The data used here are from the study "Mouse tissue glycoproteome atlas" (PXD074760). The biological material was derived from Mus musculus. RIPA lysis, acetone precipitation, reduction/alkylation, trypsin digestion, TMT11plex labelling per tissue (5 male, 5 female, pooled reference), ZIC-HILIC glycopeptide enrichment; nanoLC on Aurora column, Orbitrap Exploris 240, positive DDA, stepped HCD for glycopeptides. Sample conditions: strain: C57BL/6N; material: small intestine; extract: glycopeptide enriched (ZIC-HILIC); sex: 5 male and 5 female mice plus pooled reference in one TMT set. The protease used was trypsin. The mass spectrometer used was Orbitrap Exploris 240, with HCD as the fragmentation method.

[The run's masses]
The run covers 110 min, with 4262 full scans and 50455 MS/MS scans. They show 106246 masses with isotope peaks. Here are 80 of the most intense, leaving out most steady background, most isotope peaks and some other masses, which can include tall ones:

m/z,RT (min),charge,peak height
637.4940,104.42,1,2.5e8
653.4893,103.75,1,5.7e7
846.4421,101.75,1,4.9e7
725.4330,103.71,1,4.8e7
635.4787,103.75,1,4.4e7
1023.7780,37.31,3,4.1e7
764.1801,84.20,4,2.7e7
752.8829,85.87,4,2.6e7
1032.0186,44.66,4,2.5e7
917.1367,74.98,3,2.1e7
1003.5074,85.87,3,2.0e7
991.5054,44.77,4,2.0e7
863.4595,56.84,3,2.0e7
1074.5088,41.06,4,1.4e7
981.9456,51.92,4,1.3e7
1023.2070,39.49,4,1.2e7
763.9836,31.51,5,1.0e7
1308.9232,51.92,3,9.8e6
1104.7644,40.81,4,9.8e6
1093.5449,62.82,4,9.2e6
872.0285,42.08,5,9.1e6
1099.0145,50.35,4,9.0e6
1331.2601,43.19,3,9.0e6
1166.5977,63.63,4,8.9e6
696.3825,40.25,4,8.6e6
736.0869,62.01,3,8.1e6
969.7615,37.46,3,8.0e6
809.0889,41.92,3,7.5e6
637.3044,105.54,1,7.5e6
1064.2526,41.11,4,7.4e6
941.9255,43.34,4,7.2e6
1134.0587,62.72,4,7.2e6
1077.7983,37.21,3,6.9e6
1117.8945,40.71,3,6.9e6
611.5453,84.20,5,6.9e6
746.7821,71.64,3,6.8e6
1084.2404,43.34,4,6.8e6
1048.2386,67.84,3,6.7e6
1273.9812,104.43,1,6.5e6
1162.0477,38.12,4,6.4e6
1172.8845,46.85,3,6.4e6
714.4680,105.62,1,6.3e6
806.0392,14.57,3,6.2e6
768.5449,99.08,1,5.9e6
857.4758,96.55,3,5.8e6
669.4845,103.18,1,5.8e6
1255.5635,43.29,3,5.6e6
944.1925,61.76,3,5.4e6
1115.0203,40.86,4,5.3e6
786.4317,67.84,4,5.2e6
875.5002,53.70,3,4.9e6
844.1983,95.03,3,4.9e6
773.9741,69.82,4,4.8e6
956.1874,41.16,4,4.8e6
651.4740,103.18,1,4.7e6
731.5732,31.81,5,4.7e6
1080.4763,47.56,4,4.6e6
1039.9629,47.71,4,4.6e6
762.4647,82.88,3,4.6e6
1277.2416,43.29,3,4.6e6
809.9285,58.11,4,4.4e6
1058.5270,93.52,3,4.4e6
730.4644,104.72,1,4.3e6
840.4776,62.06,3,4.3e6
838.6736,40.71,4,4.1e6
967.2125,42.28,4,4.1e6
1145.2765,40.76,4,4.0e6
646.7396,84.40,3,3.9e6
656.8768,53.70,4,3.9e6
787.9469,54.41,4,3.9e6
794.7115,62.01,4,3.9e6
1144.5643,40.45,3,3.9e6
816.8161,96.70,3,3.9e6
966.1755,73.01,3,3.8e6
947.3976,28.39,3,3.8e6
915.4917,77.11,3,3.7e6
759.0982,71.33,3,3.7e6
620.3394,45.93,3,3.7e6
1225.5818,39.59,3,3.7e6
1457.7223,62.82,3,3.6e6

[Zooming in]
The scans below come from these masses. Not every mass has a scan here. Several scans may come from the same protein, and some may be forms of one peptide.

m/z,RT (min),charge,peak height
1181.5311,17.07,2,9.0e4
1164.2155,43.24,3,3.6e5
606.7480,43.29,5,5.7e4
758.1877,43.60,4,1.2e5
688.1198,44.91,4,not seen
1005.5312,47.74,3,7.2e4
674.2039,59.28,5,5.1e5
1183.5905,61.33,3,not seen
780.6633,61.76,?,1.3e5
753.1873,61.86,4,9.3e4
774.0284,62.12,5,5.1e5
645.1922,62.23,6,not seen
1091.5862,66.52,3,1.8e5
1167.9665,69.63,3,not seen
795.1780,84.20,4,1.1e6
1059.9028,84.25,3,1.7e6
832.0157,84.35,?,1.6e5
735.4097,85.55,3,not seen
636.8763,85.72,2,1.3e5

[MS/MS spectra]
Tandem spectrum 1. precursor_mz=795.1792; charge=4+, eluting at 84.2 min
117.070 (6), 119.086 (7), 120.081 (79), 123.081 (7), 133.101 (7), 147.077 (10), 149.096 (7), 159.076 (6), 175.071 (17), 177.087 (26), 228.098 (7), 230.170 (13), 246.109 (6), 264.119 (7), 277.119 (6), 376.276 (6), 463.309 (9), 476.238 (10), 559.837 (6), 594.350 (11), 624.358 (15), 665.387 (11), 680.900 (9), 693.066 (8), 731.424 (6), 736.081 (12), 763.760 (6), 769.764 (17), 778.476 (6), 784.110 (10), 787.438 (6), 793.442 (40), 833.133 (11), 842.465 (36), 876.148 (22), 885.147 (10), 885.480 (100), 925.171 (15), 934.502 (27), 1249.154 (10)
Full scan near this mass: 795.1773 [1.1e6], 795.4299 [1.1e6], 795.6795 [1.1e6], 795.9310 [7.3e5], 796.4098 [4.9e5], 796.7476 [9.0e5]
Peptide candidates:
- (tmt)-MDLTAK(tmt)ELTEEK(tmt)ETAFEFLSSA, 99%
From: Malate dehydrogenase, cytoplasmic (Mdh1, P14152)
Matched peaks:
117.070 6 n/a
119.086 7 n/a
120.081 79 imm F
123.081 7 n/a
133.101 7 n/a
147.077 10 SS-CO internal
149.096 7 n/a
159.076 6 y2-H2O
175.071 17 SS internal
177.087 26 y2
228.098 7 n/a
230.170 13 intact tag
246.109 6 y3-H2O
264.119 7 y3
277.119 6 FE internal
376.276 6 n/a
463.309 9 n/a
476.238 10 b2
559.837 6 b6²⁺
594.350 11 n/a
624.358 15 b7²⁺
665.387 11 n/a
680.900 9 b8²⁺
693.066 8 b12³⁺
731.424 6 b9²⁺
736.081 12 b13³⁺
763.760 6 n/a
769.764 17 b14³⁺
778.476 6 n/a
784.110 10 n/a
787.438 6 b10-NH3²⁺
793.442 40 b15³⁺
833.133 11 n/a
842.465 36 b16³⁺
876.148 22 n/a
885.147 10 n/a
885.480 100 b17³⁺
925.171 15 n/a
934.502 27 b18³⁺
1249.154 10 n/a

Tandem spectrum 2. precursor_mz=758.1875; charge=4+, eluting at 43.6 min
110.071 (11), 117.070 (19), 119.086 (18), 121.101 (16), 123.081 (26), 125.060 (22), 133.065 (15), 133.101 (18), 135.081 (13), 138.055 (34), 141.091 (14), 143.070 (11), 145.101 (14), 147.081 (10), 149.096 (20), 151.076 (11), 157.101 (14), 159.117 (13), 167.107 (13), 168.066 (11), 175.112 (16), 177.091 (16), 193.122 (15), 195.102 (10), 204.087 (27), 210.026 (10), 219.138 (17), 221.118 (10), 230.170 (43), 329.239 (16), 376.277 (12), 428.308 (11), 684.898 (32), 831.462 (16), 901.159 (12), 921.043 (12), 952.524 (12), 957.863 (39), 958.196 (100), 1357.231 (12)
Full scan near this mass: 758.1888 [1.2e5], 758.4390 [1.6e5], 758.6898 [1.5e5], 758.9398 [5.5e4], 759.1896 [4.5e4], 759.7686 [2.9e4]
Peptide candidates:
- (tmt)-VVGC(cam)SC(cam)VVVK(tmt)DYGK(tmt)ESQAK(tmt), 90%
From: Small ribosomal subunit protein eS12 (Rps12, P63323)
Matched peaks:
110.071 11 n/a
117.070 19 n/a
119.086 18 n/a
121.101 16 n/a
123.081 26 n/a
125.060 22 n/a
133.065 15 n/a
133.101 18 n/a
135.081 13 n/a
138.055 34 n/a
141.091 14 n/a
143.070 11 n/a
145.101 14 n/a
147.081 10 n/a
149.096 20 n/a
151.076 11 n/a
157.101 14 n/a
159.117 13 n/a
167.107 13 n/a
168.066 11 n/a
175.112 16 n/a
177.091 16 n/a
193.122 15 n/a
195.102 10 n/a
204.087 27 n/a
210.026 10 n/a
219.138 17 n/a
221.118 10 n/a
230.170 43 intact tag
329.239 16 b1
376.277 12 y1
428.308 11 b2
684.898 32 y8²⁺
831.462 16 b11²⁺
901.159 12 y18³⁺
921.043 12 y10²⁺
952.524 12 n/a
957.863 39 n/a
958.196 100 n/a
1357.231 12 n/a

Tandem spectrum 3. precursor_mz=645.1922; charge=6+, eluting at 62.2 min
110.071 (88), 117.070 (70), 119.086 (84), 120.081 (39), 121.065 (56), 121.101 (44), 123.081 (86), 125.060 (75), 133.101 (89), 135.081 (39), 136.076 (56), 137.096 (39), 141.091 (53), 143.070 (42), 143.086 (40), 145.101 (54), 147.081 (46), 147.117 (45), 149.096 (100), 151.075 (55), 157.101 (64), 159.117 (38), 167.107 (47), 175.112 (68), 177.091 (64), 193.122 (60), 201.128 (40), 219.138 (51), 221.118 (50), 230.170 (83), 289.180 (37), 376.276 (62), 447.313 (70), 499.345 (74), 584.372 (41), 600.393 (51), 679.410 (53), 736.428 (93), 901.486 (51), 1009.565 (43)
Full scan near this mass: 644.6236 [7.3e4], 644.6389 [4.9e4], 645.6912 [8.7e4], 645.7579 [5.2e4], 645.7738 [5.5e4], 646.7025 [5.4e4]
Peptide candidates:
- (tmt)-LGVTADDVK(tmt)NVIIWGNHSSTQYPDVNHAK(tmt), 90%
From: Malate dehydrogenase, cytoplasmic (Mdh1, P14152)
Matched peaks:
110.071 88 imm H
117.070 70 n/a
119.086 84 n/a
120.081 39 n/a
121.065 56 n/a
121.101 44 n/a
123.081 86 n/a
125.060 75 n/a
133.101 89 n/a
135.081 39 n/a
136.076 56 imm Y
137.096 39 n/a
141.091 53 n/a
143.070 42 n/a
143.086 40 n/a
145.101 54 n/a
147.081 46 n/a
147.117 45 n/a
149.096 100 n/a
151.075 55 n/a
157.101 64 n/a
159.117 38 n/a
167.107 47 n/a
175.112 68 n/a
177.091 64 n/a
193.122 60 n/a
201.128 40 n/a
219.138 51 n/a
221.118 50 n/a
230.170 83 intact tag
289.180 37 n/a
376.276 62 y1
447.313 70 y2
499.345 74 b3
584.372 41 y3
600.393 51 b4
679.410 53 b9²⁺
736.428 93 b10²⁺
901.486 51 b7
1009.565 43 y7

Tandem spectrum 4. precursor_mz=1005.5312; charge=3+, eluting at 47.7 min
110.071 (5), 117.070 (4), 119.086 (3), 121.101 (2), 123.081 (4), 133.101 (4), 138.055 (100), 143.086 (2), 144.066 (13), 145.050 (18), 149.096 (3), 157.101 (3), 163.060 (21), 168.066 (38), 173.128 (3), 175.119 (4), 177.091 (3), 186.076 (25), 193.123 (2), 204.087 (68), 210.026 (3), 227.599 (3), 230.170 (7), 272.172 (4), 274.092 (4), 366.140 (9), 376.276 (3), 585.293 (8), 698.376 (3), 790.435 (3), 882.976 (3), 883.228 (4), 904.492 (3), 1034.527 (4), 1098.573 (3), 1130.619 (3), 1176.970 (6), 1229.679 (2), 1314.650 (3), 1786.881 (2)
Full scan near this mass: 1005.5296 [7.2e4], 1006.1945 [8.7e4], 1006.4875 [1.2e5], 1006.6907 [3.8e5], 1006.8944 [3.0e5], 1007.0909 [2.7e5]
Peptide candidates: unidentified

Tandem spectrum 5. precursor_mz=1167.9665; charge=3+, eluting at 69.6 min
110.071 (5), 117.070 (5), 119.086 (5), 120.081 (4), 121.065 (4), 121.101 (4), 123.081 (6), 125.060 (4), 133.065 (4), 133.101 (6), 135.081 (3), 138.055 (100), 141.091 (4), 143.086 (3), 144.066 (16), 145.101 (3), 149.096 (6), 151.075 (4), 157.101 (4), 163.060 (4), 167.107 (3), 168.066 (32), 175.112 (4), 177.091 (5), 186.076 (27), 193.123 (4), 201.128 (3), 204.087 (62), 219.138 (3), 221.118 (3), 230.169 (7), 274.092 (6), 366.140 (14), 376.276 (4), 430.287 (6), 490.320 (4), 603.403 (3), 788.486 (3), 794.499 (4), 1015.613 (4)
Peptide candidates:
- (tmt)-TVPPAVTGVTFLSGGQSEEEASINLNAINK(tmt), 60%
From: Fructose-bisphosphate aldolase A (Aldoa, P05064), if the peptide is right
Matched peaks:
110.071 5 n/a
117.070 5 n/a
119.086 5 n/a
120.081 4 imm F
121.065 4 n/a
121.101 4 n/a
123.081 6 n/a
125.060 4 n/a
133.065 4 n/a
133.101 6 n/a
135.081 3 n/a
138.055 100 n/a
141.091 4 n/a
143.086 3 n/a
144.066 16 n/a
145.101 3 n/a
149.096 6 n/a
151.075 4 n/a
157.101 4 n/a
163.060 4 n/a
167.107 3 n/a
168.066 32 n/a
175.112 4 n/a
177.091 5 n/a
186.076 27 n/a
193.123 4 n/a
201.128 3 n/a
204.087 62 n/a
219.138 3 n/a
221.118 3 n/a
230.169 7 intact tag
274.092 6 n/a
366.140 14 n/a
376.276 4 y1
430.287 6 b2
490.320 4 y2
603.403 3 y3
788.486 3 y5
794.499 4 b6
1015.613 4 y7

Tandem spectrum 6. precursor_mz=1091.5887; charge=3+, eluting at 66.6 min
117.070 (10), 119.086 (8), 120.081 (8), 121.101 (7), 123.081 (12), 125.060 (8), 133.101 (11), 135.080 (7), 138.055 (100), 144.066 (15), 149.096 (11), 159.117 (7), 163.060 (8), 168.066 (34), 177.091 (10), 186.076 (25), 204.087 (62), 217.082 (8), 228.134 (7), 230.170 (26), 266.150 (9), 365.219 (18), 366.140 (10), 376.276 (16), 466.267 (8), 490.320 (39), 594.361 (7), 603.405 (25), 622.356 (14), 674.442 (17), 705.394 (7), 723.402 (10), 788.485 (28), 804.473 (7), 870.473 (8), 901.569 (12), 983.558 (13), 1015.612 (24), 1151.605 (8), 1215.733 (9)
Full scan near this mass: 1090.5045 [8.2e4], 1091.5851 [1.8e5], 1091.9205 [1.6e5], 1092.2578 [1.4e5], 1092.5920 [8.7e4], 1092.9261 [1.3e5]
Peptide candidates:
- TVPPAVTGVTFLSGGQSEEEASINLNAINK(tmt), 90%
From: Fructose-bisphosphate aldolase A (Aldoa, P05064)
Matched peaks:
117.070 10 n/a
119.086 8 n/a
120.081 8 imm F
121.101 7 n/a
123.081 12 n/a
125.060 8 n/a
133.101 11 n/a
135.080 7 n/a
138.055 100 n/a
144.066 15 n/a
149.096 11 n/a
159.117 7 n/a
163.060 8 n/a
168.066 34 n/a
177.091 10 n/a
186.076 25 n/a
204.087 62 n/a
217.082 8 n/a
228.134 7 n/a
230.170 26 intact tag
266.150 9 PPA internal
365.219 18 VPPA internal
366.140 10 n/a
376.276 16 y1
466.267 8 b5
490.320 39 y2
594.361 7 n/a
603.405 25 y3
622.356 14 n/a
674.442 17 y4
705.394 7 b8-H2O
723.402 10 b8
788.485 28 y5
804.473 7 n/a
870.473 8 n/a
901.569 12 y6
983.558 13 n/a
1015.612 24 y7
1151.605 8 n/a
1215.733 9 y9

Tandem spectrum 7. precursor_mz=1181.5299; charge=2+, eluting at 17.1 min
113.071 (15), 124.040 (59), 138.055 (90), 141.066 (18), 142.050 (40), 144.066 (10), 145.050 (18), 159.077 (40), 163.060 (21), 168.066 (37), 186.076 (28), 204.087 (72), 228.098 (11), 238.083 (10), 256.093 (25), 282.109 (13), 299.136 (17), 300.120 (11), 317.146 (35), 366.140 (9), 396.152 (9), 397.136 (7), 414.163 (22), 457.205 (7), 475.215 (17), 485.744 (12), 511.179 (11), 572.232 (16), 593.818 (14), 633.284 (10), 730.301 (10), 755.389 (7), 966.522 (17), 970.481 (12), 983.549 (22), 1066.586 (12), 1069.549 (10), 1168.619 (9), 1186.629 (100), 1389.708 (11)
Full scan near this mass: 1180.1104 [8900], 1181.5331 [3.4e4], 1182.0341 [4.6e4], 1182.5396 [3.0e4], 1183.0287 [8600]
Peptide candidates: unidentified

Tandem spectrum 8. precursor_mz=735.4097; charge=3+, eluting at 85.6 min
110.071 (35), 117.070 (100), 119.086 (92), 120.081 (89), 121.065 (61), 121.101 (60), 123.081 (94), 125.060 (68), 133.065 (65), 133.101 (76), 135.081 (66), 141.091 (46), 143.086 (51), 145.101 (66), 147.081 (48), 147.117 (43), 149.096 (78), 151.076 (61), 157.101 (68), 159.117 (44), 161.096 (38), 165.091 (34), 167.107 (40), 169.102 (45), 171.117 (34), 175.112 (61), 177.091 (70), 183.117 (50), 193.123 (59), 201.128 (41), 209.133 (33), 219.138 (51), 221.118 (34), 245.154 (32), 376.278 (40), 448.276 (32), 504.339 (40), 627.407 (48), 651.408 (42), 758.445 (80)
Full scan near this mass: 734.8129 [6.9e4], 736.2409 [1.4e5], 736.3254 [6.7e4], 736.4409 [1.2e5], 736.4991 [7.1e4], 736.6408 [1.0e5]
Peptide candidates:
- (tmt)-AFPVNAATFLSYEYLLR, 60%
- (tmt)-STAQK(tmt)NESARQQLER, 15%
From: Solute carrier family 25 member 45 (Slc25a45, Q8CFJ7), if the peptide is right
Matched peaks for the first candidate:
110.071 35 n/a
117.070 100 n/a
119.086 92 n/a
120.081 89 imm F
121.065 61 n/a
121.101 60 n/a
123.081 94 n/a
125.060 68 n/a
133.065 65 n/a
133.101 76 n/a
135.081 66 n/a
141.091 46 n/a
143.086 51 n/a
145.101 66 n/a
147.081 48 n/a
147.117 43 n/a
149.096 78 n/a
151.076 61 n/a
157.101 68 n/a
159.117 44 n/a
161.096 38 n/a
165.091 34 n/a
167.107 40 n/a
169.102 45 n/a
171.117 34 n/a
175.112 61 n/a
177.091 70 n/a
183.117 50 n/a
193.123 59 n/a
201.128 41 n/a
209.133 33 n/a
219.138 51 n/a
221.118 34 n/a
245.154 32 n/a
376.278 40 n/a
448.276 32 b2
504.339 40 n/a
627.407 48 n/a
651.408 42 n/a
758.445 80 b5

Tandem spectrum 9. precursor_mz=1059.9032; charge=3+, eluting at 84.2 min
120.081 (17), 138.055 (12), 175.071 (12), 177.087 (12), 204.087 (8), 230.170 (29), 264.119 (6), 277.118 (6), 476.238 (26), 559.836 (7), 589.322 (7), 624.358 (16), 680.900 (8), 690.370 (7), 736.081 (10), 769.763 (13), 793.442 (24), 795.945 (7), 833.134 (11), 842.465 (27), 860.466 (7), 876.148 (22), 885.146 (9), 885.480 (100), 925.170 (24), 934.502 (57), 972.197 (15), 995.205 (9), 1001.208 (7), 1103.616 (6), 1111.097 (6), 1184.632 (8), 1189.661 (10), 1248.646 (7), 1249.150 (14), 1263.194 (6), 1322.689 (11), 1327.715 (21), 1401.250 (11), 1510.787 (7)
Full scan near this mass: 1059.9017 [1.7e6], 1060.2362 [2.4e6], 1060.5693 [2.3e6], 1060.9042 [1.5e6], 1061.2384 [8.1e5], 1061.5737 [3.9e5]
The same neutral mass as scan 1, in a different charge state and at about the same time. Shared peaks include that scan's b2, b6²⁺, b7²⁺, b8²⁺, y2 and y3.
Peptide candidates:
- (tmt)-MDLTAK(tmt)ELTEEK(tmt)ETAFEFLSSA, 99%
From: Malate dehydrogenase, cytoplasmic (Mdh1, P14152)
Matched peaks:
120.081 17 imm F
138.055 12 n/a
175.071 12 n/a
177.087 12 y2
204.087 8 n/a
230.170 29 intact tag
264.119 6 y3
277.118 6 n/a
476.238 26 b2
559.836 7 b6²⁺
589.322 7 b3
624.358 16 b7²⁺
680.900 8 b8²⁺
690.370 7 b4
736.081 10 n/a
769.763 13 n/a
793.442 24 n/a
795.945 7 b10²⁺
833.134 11 n/a
842.465 27 n/a
860.466 7 b11²⁺
876.148 22 n/a
885.146 9 n/a
885.480 100 n/a
925.170 24 n/a
934.502 57 n/a
972.197 15 n/a
995.205 9 n/a
1001.208 7 n/a
1103.616 6 b13²⁺
1111.097 6 n/a
1184.632 8 n/a
1189.661 10 b15²⁺
1248.646 7 n/a
1249.150 14 n/a
1263.194 6 b16²⁺
1322.689 11 n/a
1327.715 21 b17²⁺
1401.250 11 b18²⁺
1510.787 7 n/a

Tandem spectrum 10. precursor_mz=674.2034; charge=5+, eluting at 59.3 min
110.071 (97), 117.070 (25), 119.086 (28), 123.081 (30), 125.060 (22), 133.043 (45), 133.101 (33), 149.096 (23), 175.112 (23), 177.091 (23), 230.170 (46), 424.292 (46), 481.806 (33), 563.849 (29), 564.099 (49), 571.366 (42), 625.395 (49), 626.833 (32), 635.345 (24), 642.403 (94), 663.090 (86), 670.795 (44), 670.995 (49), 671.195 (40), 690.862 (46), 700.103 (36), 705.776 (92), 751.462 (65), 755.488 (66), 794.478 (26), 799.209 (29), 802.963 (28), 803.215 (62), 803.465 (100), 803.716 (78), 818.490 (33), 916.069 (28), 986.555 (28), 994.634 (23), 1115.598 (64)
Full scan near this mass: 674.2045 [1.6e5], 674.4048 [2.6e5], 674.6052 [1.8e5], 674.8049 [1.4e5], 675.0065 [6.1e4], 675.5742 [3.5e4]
Peptide candidates:
- (tmt)-LVEALC(cam)AEHQINLIK(tmt)VDDNK(tmt)K(tmt), 99%
From: Small ribosomal subunit protein eS12 (Rps12, P63323)
Matched peaks:
110.071 97 imm H
117.070 25 n/a
119.086 28 n/a
123.081 30 n/a
125.060 22 n/a
133.043 45 imm C(cam)
133.101 33 n/a
149.096 23 n/a
175.112 23 n/a
177.091 23 n/a
230.170 46 intact tag
424.292 46 y3²⁺
481.806 33 y4²⁺
563.849 29 n/a
564.099 49 n/a
571.366 42 b3
625.395 49 y10³⁺
626.833 32 b9²⁺
635.345 24 n/a
642.403 94 b4
663.090 86 y11³⁺
670.795 44 precursor-NH3⁵⁺
670.995 49 precursor-NH3⁵⁺ iso1
671.195 40 precursor-NH3⁵⁺ iso2
690.862 46 b10²⁺
700.103 36 n/a
705.776 92 y12³⁺
751.462 65 y13³⁺
755.488 66 b5
794.478 26 y14³⁺
799.209 29 n/a
802.963 28 n/a
803.215 62 n/a
803.465 100 n/a
803.716 78 n/a
818.490 33 n/a
916.069 28 n/a
986.555 28 b7
994.634 23 n/a
1115.598 64 b8

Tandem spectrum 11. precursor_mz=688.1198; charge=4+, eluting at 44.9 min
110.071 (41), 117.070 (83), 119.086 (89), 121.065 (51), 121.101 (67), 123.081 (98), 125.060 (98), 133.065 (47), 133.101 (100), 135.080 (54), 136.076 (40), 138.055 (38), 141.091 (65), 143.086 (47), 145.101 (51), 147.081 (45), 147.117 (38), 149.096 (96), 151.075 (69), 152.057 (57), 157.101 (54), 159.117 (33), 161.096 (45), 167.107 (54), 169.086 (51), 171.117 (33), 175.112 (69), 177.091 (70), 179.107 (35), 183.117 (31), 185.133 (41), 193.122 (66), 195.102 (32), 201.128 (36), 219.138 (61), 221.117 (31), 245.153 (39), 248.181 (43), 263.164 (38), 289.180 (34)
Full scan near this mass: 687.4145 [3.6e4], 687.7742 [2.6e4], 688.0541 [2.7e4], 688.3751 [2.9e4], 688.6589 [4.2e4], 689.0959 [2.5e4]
Peptide candidates:
- (tmt)-RQAHLC(cam)VLASNC(cam)DEPMYVK(tmt), 60%
From: Small ribosomal subunit protein eS12 (Rps12, P63323), if the peptide is right
Matched peaks:
110.071 41 imm H
117.070 83 n/a
119.086 89 n/a
121.065 51 n/a
121.101 67 n/a
123.081 98 n/a
125.060 98 n/a
133.065 47 n/a
133.101 100 n/a
135.080 54 n/a
136.076 40 imm Y
138.055 38 n/a
141.091 65 n/a
143.086 47 n/a
145.101 51 n/a
147.081 45 n/a
147.117 38 n/a
149.096 96 n/a
151.075 69 n/a
152.057 57 n/a
157.101 54 n/a
159.117 33 n/a
161.096 45 n/a
167.107 54 n/a
169.086 51 n/a
171.117 33 n/a
175.112 69 n/a
177.091 70 n/a
179.107 35 n/a
183.117 31 n/a
185.133 41 n/a
193.122 66 n/a
195.102 32 n/a
201.128 36 n/a
219.138 61 n/a
221.117 31 n/a
245.153 39 n/a
248.181 43 n/a
263.164 38 n/a
289.180 34 n/a

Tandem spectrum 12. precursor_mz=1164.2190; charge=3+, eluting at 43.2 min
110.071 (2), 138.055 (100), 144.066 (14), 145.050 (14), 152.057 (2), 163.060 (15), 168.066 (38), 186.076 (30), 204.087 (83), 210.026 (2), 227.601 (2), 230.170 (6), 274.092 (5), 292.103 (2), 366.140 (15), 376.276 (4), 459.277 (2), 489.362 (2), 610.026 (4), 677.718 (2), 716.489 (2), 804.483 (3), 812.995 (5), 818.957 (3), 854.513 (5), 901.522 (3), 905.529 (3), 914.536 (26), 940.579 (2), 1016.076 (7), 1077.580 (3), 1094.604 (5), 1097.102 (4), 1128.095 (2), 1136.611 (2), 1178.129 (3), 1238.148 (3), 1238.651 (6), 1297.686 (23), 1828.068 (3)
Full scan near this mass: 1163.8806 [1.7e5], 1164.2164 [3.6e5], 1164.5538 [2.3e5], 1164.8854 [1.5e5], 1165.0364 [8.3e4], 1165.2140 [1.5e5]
Peptide candidates:
- (tmt)-EVNLSHNILK(tmt) carrying about 1865 Da of N-glycan of unsettled composition, taking the precursor as the M+1 isotope peak, 90%
From: Toll-like receptor 9 (Tlr9, Q9EQU3)
Matched peaks:
110.071 2 imm H
138.055 100 oxonium HexNAc fragment
144.066 14 oxonium HexNAc fragment
145.050 14 n/a
152.057 2 n/a
163.060 15 n/a
168.066 38 oxonium HexNAc-2H2O
186.076 30 oxonium HexNAc-H2O
204.087 83 oxonium HexNAc
210.026 2 n/a
227.601 2 n/a
230.170 6 intact tag
274.092 5 n/a
292.103 2 n/a
366.140 15 oxonium HexHexNAc
376.276 4 y1
459.277 2 n/a
489.362 2 y2
610.026 4 Y1³⁺
677.718 2 Y2³⁺
716.489 2 y4
804.483 3 n/a
812.995 5 Y0²⁺
818.957 3 n/a
854.513 5 n/a
901.522 3 n/a
905.529 3 n/a
914.536 26 Y1²⁺
940.579 2 y6
1016.076 7 Y2²⁺
1077.580 3 n/a
1094.604 5 n/a
1097.102 4 Y3²⁺
1128.095 2 n/a
1136.611 2 n/a
1178.129 3 Y4²⁺
1238.148 3 n/a
1238.651 6 n/a
1297.686 23 n/a
1828.068 3 Y1

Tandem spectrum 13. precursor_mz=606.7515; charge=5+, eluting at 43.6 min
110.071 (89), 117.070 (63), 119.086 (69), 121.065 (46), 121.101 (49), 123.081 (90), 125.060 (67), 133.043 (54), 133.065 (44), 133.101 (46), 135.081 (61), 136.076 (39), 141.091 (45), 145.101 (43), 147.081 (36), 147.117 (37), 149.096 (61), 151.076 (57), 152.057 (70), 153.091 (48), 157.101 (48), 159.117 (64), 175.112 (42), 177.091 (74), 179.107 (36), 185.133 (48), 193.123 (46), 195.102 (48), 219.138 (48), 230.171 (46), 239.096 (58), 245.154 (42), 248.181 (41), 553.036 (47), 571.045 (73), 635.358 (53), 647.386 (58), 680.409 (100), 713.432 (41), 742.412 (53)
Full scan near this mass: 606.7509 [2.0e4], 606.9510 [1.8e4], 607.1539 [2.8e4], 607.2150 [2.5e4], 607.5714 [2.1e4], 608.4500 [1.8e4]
Peptide candidates:
- (tmt)-VVGC(cam)SC(cam)VVVK(tmt)DYGK(tmt)ESQAK(tmt), 60%
From: Small ribosomal subunit protein eS12 (Rps12, P63323), if the peptide is right
Matched peaks:
110.071 89 n/a
117.070 63 n/a
119.086 69 n/a
121.065 46 n/a
121.101 49 n/a
123.081 90 n/a
125.060 67 n/a
133.043 54 imm C(cam)
133.065 44 n/a
133.101 46 n/a
135.081 61 n/a
136.076 39 imm Y
141.091 45 n/a
145.101 43 n/a
147.081 36 n/a
147.117 37 n/a
149.096 61 n/a
151.076 57 n/a
152.057 70 n/a
153.091 48 n/a
157.101 48 n/a
159.117 64 n/a
175.112 42 n/a
177.091 74 n/a
179.107 36 n/a
185.133 48 n/a
193.123 46 n/a
195.102 48 n/a
219.138 48 n/a
230.171 46 intact tag
239.096 58 n/a
245.154 42 n/a
248.181 41 n/a
553.036 47 n/a
571.045 73 n/a
635.358 53 n/a
647.386 58 y11³⁺
680.409 100 y12³⁺
713.432 41 y13³⁺
742.412 53 y9²⁺

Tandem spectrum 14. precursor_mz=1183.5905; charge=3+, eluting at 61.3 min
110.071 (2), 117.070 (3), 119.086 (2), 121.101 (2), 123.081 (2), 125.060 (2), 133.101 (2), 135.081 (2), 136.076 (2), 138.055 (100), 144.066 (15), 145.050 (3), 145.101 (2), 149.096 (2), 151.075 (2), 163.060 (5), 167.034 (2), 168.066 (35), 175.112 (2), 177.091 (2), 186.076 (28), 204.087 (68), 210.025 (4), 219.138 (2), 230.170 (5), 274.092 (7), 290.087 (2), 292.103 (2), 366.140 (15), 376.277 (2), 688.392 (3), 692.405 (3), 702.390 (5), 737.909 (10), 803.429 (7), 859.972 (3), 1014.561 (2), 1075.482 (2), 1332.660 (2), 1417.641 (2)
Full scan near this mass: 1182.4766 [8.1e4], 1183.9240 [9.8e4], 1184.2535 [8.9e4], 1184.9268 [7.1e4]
Peptide candidates:
- (tmt)-LK(tmt)EAQNTC(cam)AMLTTFNEVDM(ox)SNIQEMR, 35%
- (tmt)-LK(tmt)EAQNTC(cam)AMLTTFNEVDMSNIQEM(ox)R, 25%
From: Dihydrolipoyllysine-residue succinyltransferase component of 2-oxoglutarate dehydrogenase complex, mitochondrial (Dlst, Q9D2G2), if the peptide is right
Matched peaks for the first candidate:
110.071 2 n/a
117.070 3 n/a
119.086 2 n/a
121.101 2 n/a
123.081 2 n/a
125.060 2 n/a
133.101 2 n/a
135.081 2 n/a
136.076 2 n/a
138.055 100 n/a
144.066 15 n/a
145.050 3 n/a
145.101 2 n/a
149.096 2 n/a
151.075 2 n/a
163.060 5 n/a
167.034 2 n/a
168.066 35 n/a
175.112 2 n/a
177.091 2 n/a
186.076 28 n/a
204.087 68 n/a
210.025 4 n/a
219.138 2 n/a
230.170 5 intact tag
274.092 7 n/a
290.087 2 n/a
292.103 2 n/a
366.140 15 n/a
376.277 2 n/a
688.392 3 n/a
692.405 3 n/a
702.390 5 b8²⁺
737.909 10 b9²⁺
803.429 7 b10²⁺
859.972 3 b11²⁺
1014.561 2 n/a
1075.482 2 y9-CH4SO
1332.660 2 n/a
1417.641 2 y12-CH4SO

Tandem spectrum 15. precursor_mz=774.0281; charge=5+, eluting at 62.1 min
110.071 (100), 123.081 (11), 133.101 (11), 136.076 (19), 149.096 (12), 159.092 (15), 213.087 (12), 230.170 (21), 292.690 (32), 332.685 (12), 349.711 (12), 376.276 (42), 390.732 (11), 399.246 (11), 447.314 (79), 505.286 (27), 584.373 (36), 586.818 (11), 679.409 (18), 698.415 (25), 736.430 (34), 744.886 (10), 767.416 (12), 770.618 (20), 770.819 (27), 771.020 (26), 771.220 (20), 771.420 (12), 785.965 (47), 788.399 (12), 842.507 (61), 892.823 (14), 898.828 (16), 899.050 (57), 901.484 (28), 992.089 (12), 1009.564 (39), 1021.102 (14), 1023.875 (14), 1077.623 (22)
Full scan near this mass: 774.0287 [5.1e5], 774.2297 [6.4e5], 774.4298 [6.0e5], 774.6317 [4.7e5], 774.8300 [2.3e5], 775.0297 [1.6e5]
Same neutral mass as scan 3, at another charge and at about the same time. Shared peaks include that scan's b7, b9²⁺, b10²⁺, y1, y2, y3 and y7.
Peptide candidates:
- (tmt)-LGVTADDVK(tmt)NVIIWGNHSSTQYPDVNHAK(tmt), 99%
From: Malate dehydrogenase, cytoplasmic (Mdh1, P14152)
Matched peaks:
110.071 100 imm H
123.081 11 n/a
133.101 11 n/a
136.076 19 imm Y
149.096 12 n/a
159.092 15 imm W
213.087 12 PD internal
230.170 21 intact tag
292.690 32 y3²⁺
332.685 12 n/a
349.711 12 y4²⁺
376.276 42 y1
390.732 11 y5-NH3²⁺
399.246 11 y5²⁺
447.314 79 y2
505.286 27 y7²⁺
584.373 36 y3
586.818 11 y8²⁺
679.409 18 b9²⁺
698.415 25 y4
736.430 34 b10²⁺
744.886 10 y11²⁺
767.416 12 n/a
770.618 20 precursor-NH3⁵⁺
770.819 27 precursor-NH3⁵⁺ iso1
771.020 26 precursor-NH3⁵⁺ iso2
771.220 20 precursor-NH3⁵⁺ iso3
771.420 12 n/a
785.965 47 b11²⁺
788.399 12 y12²⁺
842.507 61 b12²⁺
892.823 14 n/a
898.828 16 b21³⁺
899.050 57 b13²⁺
901.484 28 b7
992.089 12 b14²⁺
1009.564 39 y7
1021.102 14 n/a
1023.875 14 b24³⁺
1077.623 22 b16²⁺

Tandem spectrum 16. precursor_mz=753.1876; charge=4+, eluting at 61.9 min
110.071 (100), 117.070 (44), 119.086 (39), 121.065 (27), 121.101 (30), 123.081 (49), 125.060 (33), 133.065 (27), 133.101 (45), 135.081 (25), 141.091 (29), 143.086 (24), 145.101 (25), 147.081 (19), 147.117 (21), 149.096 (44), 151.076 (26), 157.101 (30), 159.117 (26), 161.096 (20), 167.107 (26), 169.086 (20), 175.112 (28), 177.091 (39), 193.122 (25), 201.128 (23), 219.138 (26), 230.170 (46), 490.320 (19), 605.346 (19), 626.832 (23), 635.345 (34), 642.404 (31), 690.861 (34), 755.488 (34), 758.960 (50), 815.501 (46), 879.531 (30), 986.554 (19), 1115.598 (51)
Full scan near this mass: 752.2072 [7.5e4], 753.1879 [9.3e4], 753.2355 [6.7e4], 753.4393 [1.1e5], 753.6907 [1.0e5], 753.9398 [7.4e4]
Compared with scan 10, this peptide measures about 357.26 Da lighter. The peaks in common include that scan's b4, b5, b7, b8, b9²⁺ and b10²⁺.
Peptide candidates:
- (tmt)-LVEALC(cam)AEHQINLIK(tmt)VDDNK(tmt), 90%
From: Small ribosomal subunit protein eS12 (Rps12, P63323)
Matched peaks:
110.071 100 imm H
117.070 44 n/a
119.086 39 n/a
121.065 27 n/a
121.101 30 n/a
123.081 49 n/a
125.060 33 n/a
133.065 27 n/a
133.101 45 n/a
135.081 25 n/a
141.091 29 n/a
143.086 24 n/a
145.101 25 n/a
147.081 19 n/a
147.117 21 n/a
149.096 44 n/a
151.076 26 n/a
157.101 30 n/a
159.117 26 n/a
161.096 20 n/a
167.107 26 n/a
169.086 20 n/a
175.112 28 n/a
177.091 39 n/a
193.122 25 n/a
201.128 23 n/a
219.138 26 n/a
230.170 46 intact tag
490.320 19 y2
605.346 19 y3
626.832 23 b9²⁺
635.345 34 n/a
642.404 31 b4
690.861 34 b10²⁺
755.488 34 b5
758.960 50 y9²⁺
815.501 46 y10²⁺
879.531 30 y11²⁺
986.554 19 b7
1115.598 51 b8

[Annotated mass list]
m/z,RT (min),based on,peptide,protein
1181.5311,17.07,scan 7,unknown,-
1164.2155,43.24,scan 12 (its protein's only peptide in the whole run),"(tmt)-EVNLSHNILK(tmt) plus an N-glycan near 1865 Da; its composition is open, taking the precursor as the M+1 isotope peak",Tlr9 (rests on one peptide)
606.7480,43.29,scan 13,(tmt)-VVGC(cam)SC(cam)VVVK(tmt)DYGK(tmt)ESQAK(tmt) (uncertain),"Rps12, if the peptide is right"
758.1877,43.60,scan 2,(tmt)-VVGC(cam)SC(cam)VVVK(tmt)DYGK(tmt)ESQAK(tmt),Rps12
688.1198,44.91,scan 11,(tmt)-RQAHLC(cam)VLASNC(cam)DEPMYVK(tmt) (uncertain),"Rps12, if the peptide is right"
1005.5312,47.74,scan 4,unknown,-
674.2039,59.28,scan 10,(tmt)-LVEALC(cam)AEHQINLIK(tmt)VDDNK(tmt)K(tmt),Rps12
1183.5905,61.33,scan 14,(tmt)-LK(tmt)EAQNTC(cam)AMLTTFNEVDM(ox)SNIQEMR (only a guess),"Dlst, if the peptide is right"
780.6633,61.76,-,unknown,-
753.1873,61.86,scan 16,(tmt)-LVEALC(cam)AEHQINLIK(tmt)VDDNK(tmt),Rps12
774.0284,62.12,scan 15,(tmt)-LGVTADDVK(tmt)NVIIWGNHSSTQYPDVNHAK(tmt),Mdh1
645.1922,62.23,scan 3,(tmt)-LGVTADDVK(tmt)NVIIWGNHSSTQYPDVNHAK(tmt),Mdh1
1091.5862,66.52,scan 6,TVPPAVTGVTFLSGGQSEEEASINLNAINK(tmt),Aldoa
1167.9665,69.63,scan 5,(tmt)-TVPPAVTGVTFLSGGQSEEEASINLNAINK(tmt) (uncertain),"Aldoa, if the peptide is right"
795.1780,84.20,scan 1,(tmt)-MDLTAK(tmt)ELTEEK(tmt)ETAFEFLSSA,Mdh1
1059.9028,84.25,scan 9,(tmt)-MDLTAK(tmt)ELTEEK(tmt)ETAFEFLSSA,Mdh1
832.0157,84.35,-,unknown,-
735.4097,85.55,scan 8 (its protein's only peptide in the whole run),(tmt)-AFPVNAATFLSYEYLLR (uncertain),"Slc25a45, if the peptide is right (rests on one peptide)"
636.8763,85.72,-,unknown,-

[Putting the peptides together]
- Scans 1, 3, 9 and 15: 2 peptides of Malate dehydrogenase, cytoplasmic (Mdh1, P14152). These scans cover residues 171-199 and 313-334 of its 334 residues.
- Scans 2, 10 and 16: 3 peptides of Small ribosomal subunit protein eS12 (Rps12, P63323). These scans cover residues 64-84 and 103-121 of its 132 residues. Scans 11 and 13 may belong here too.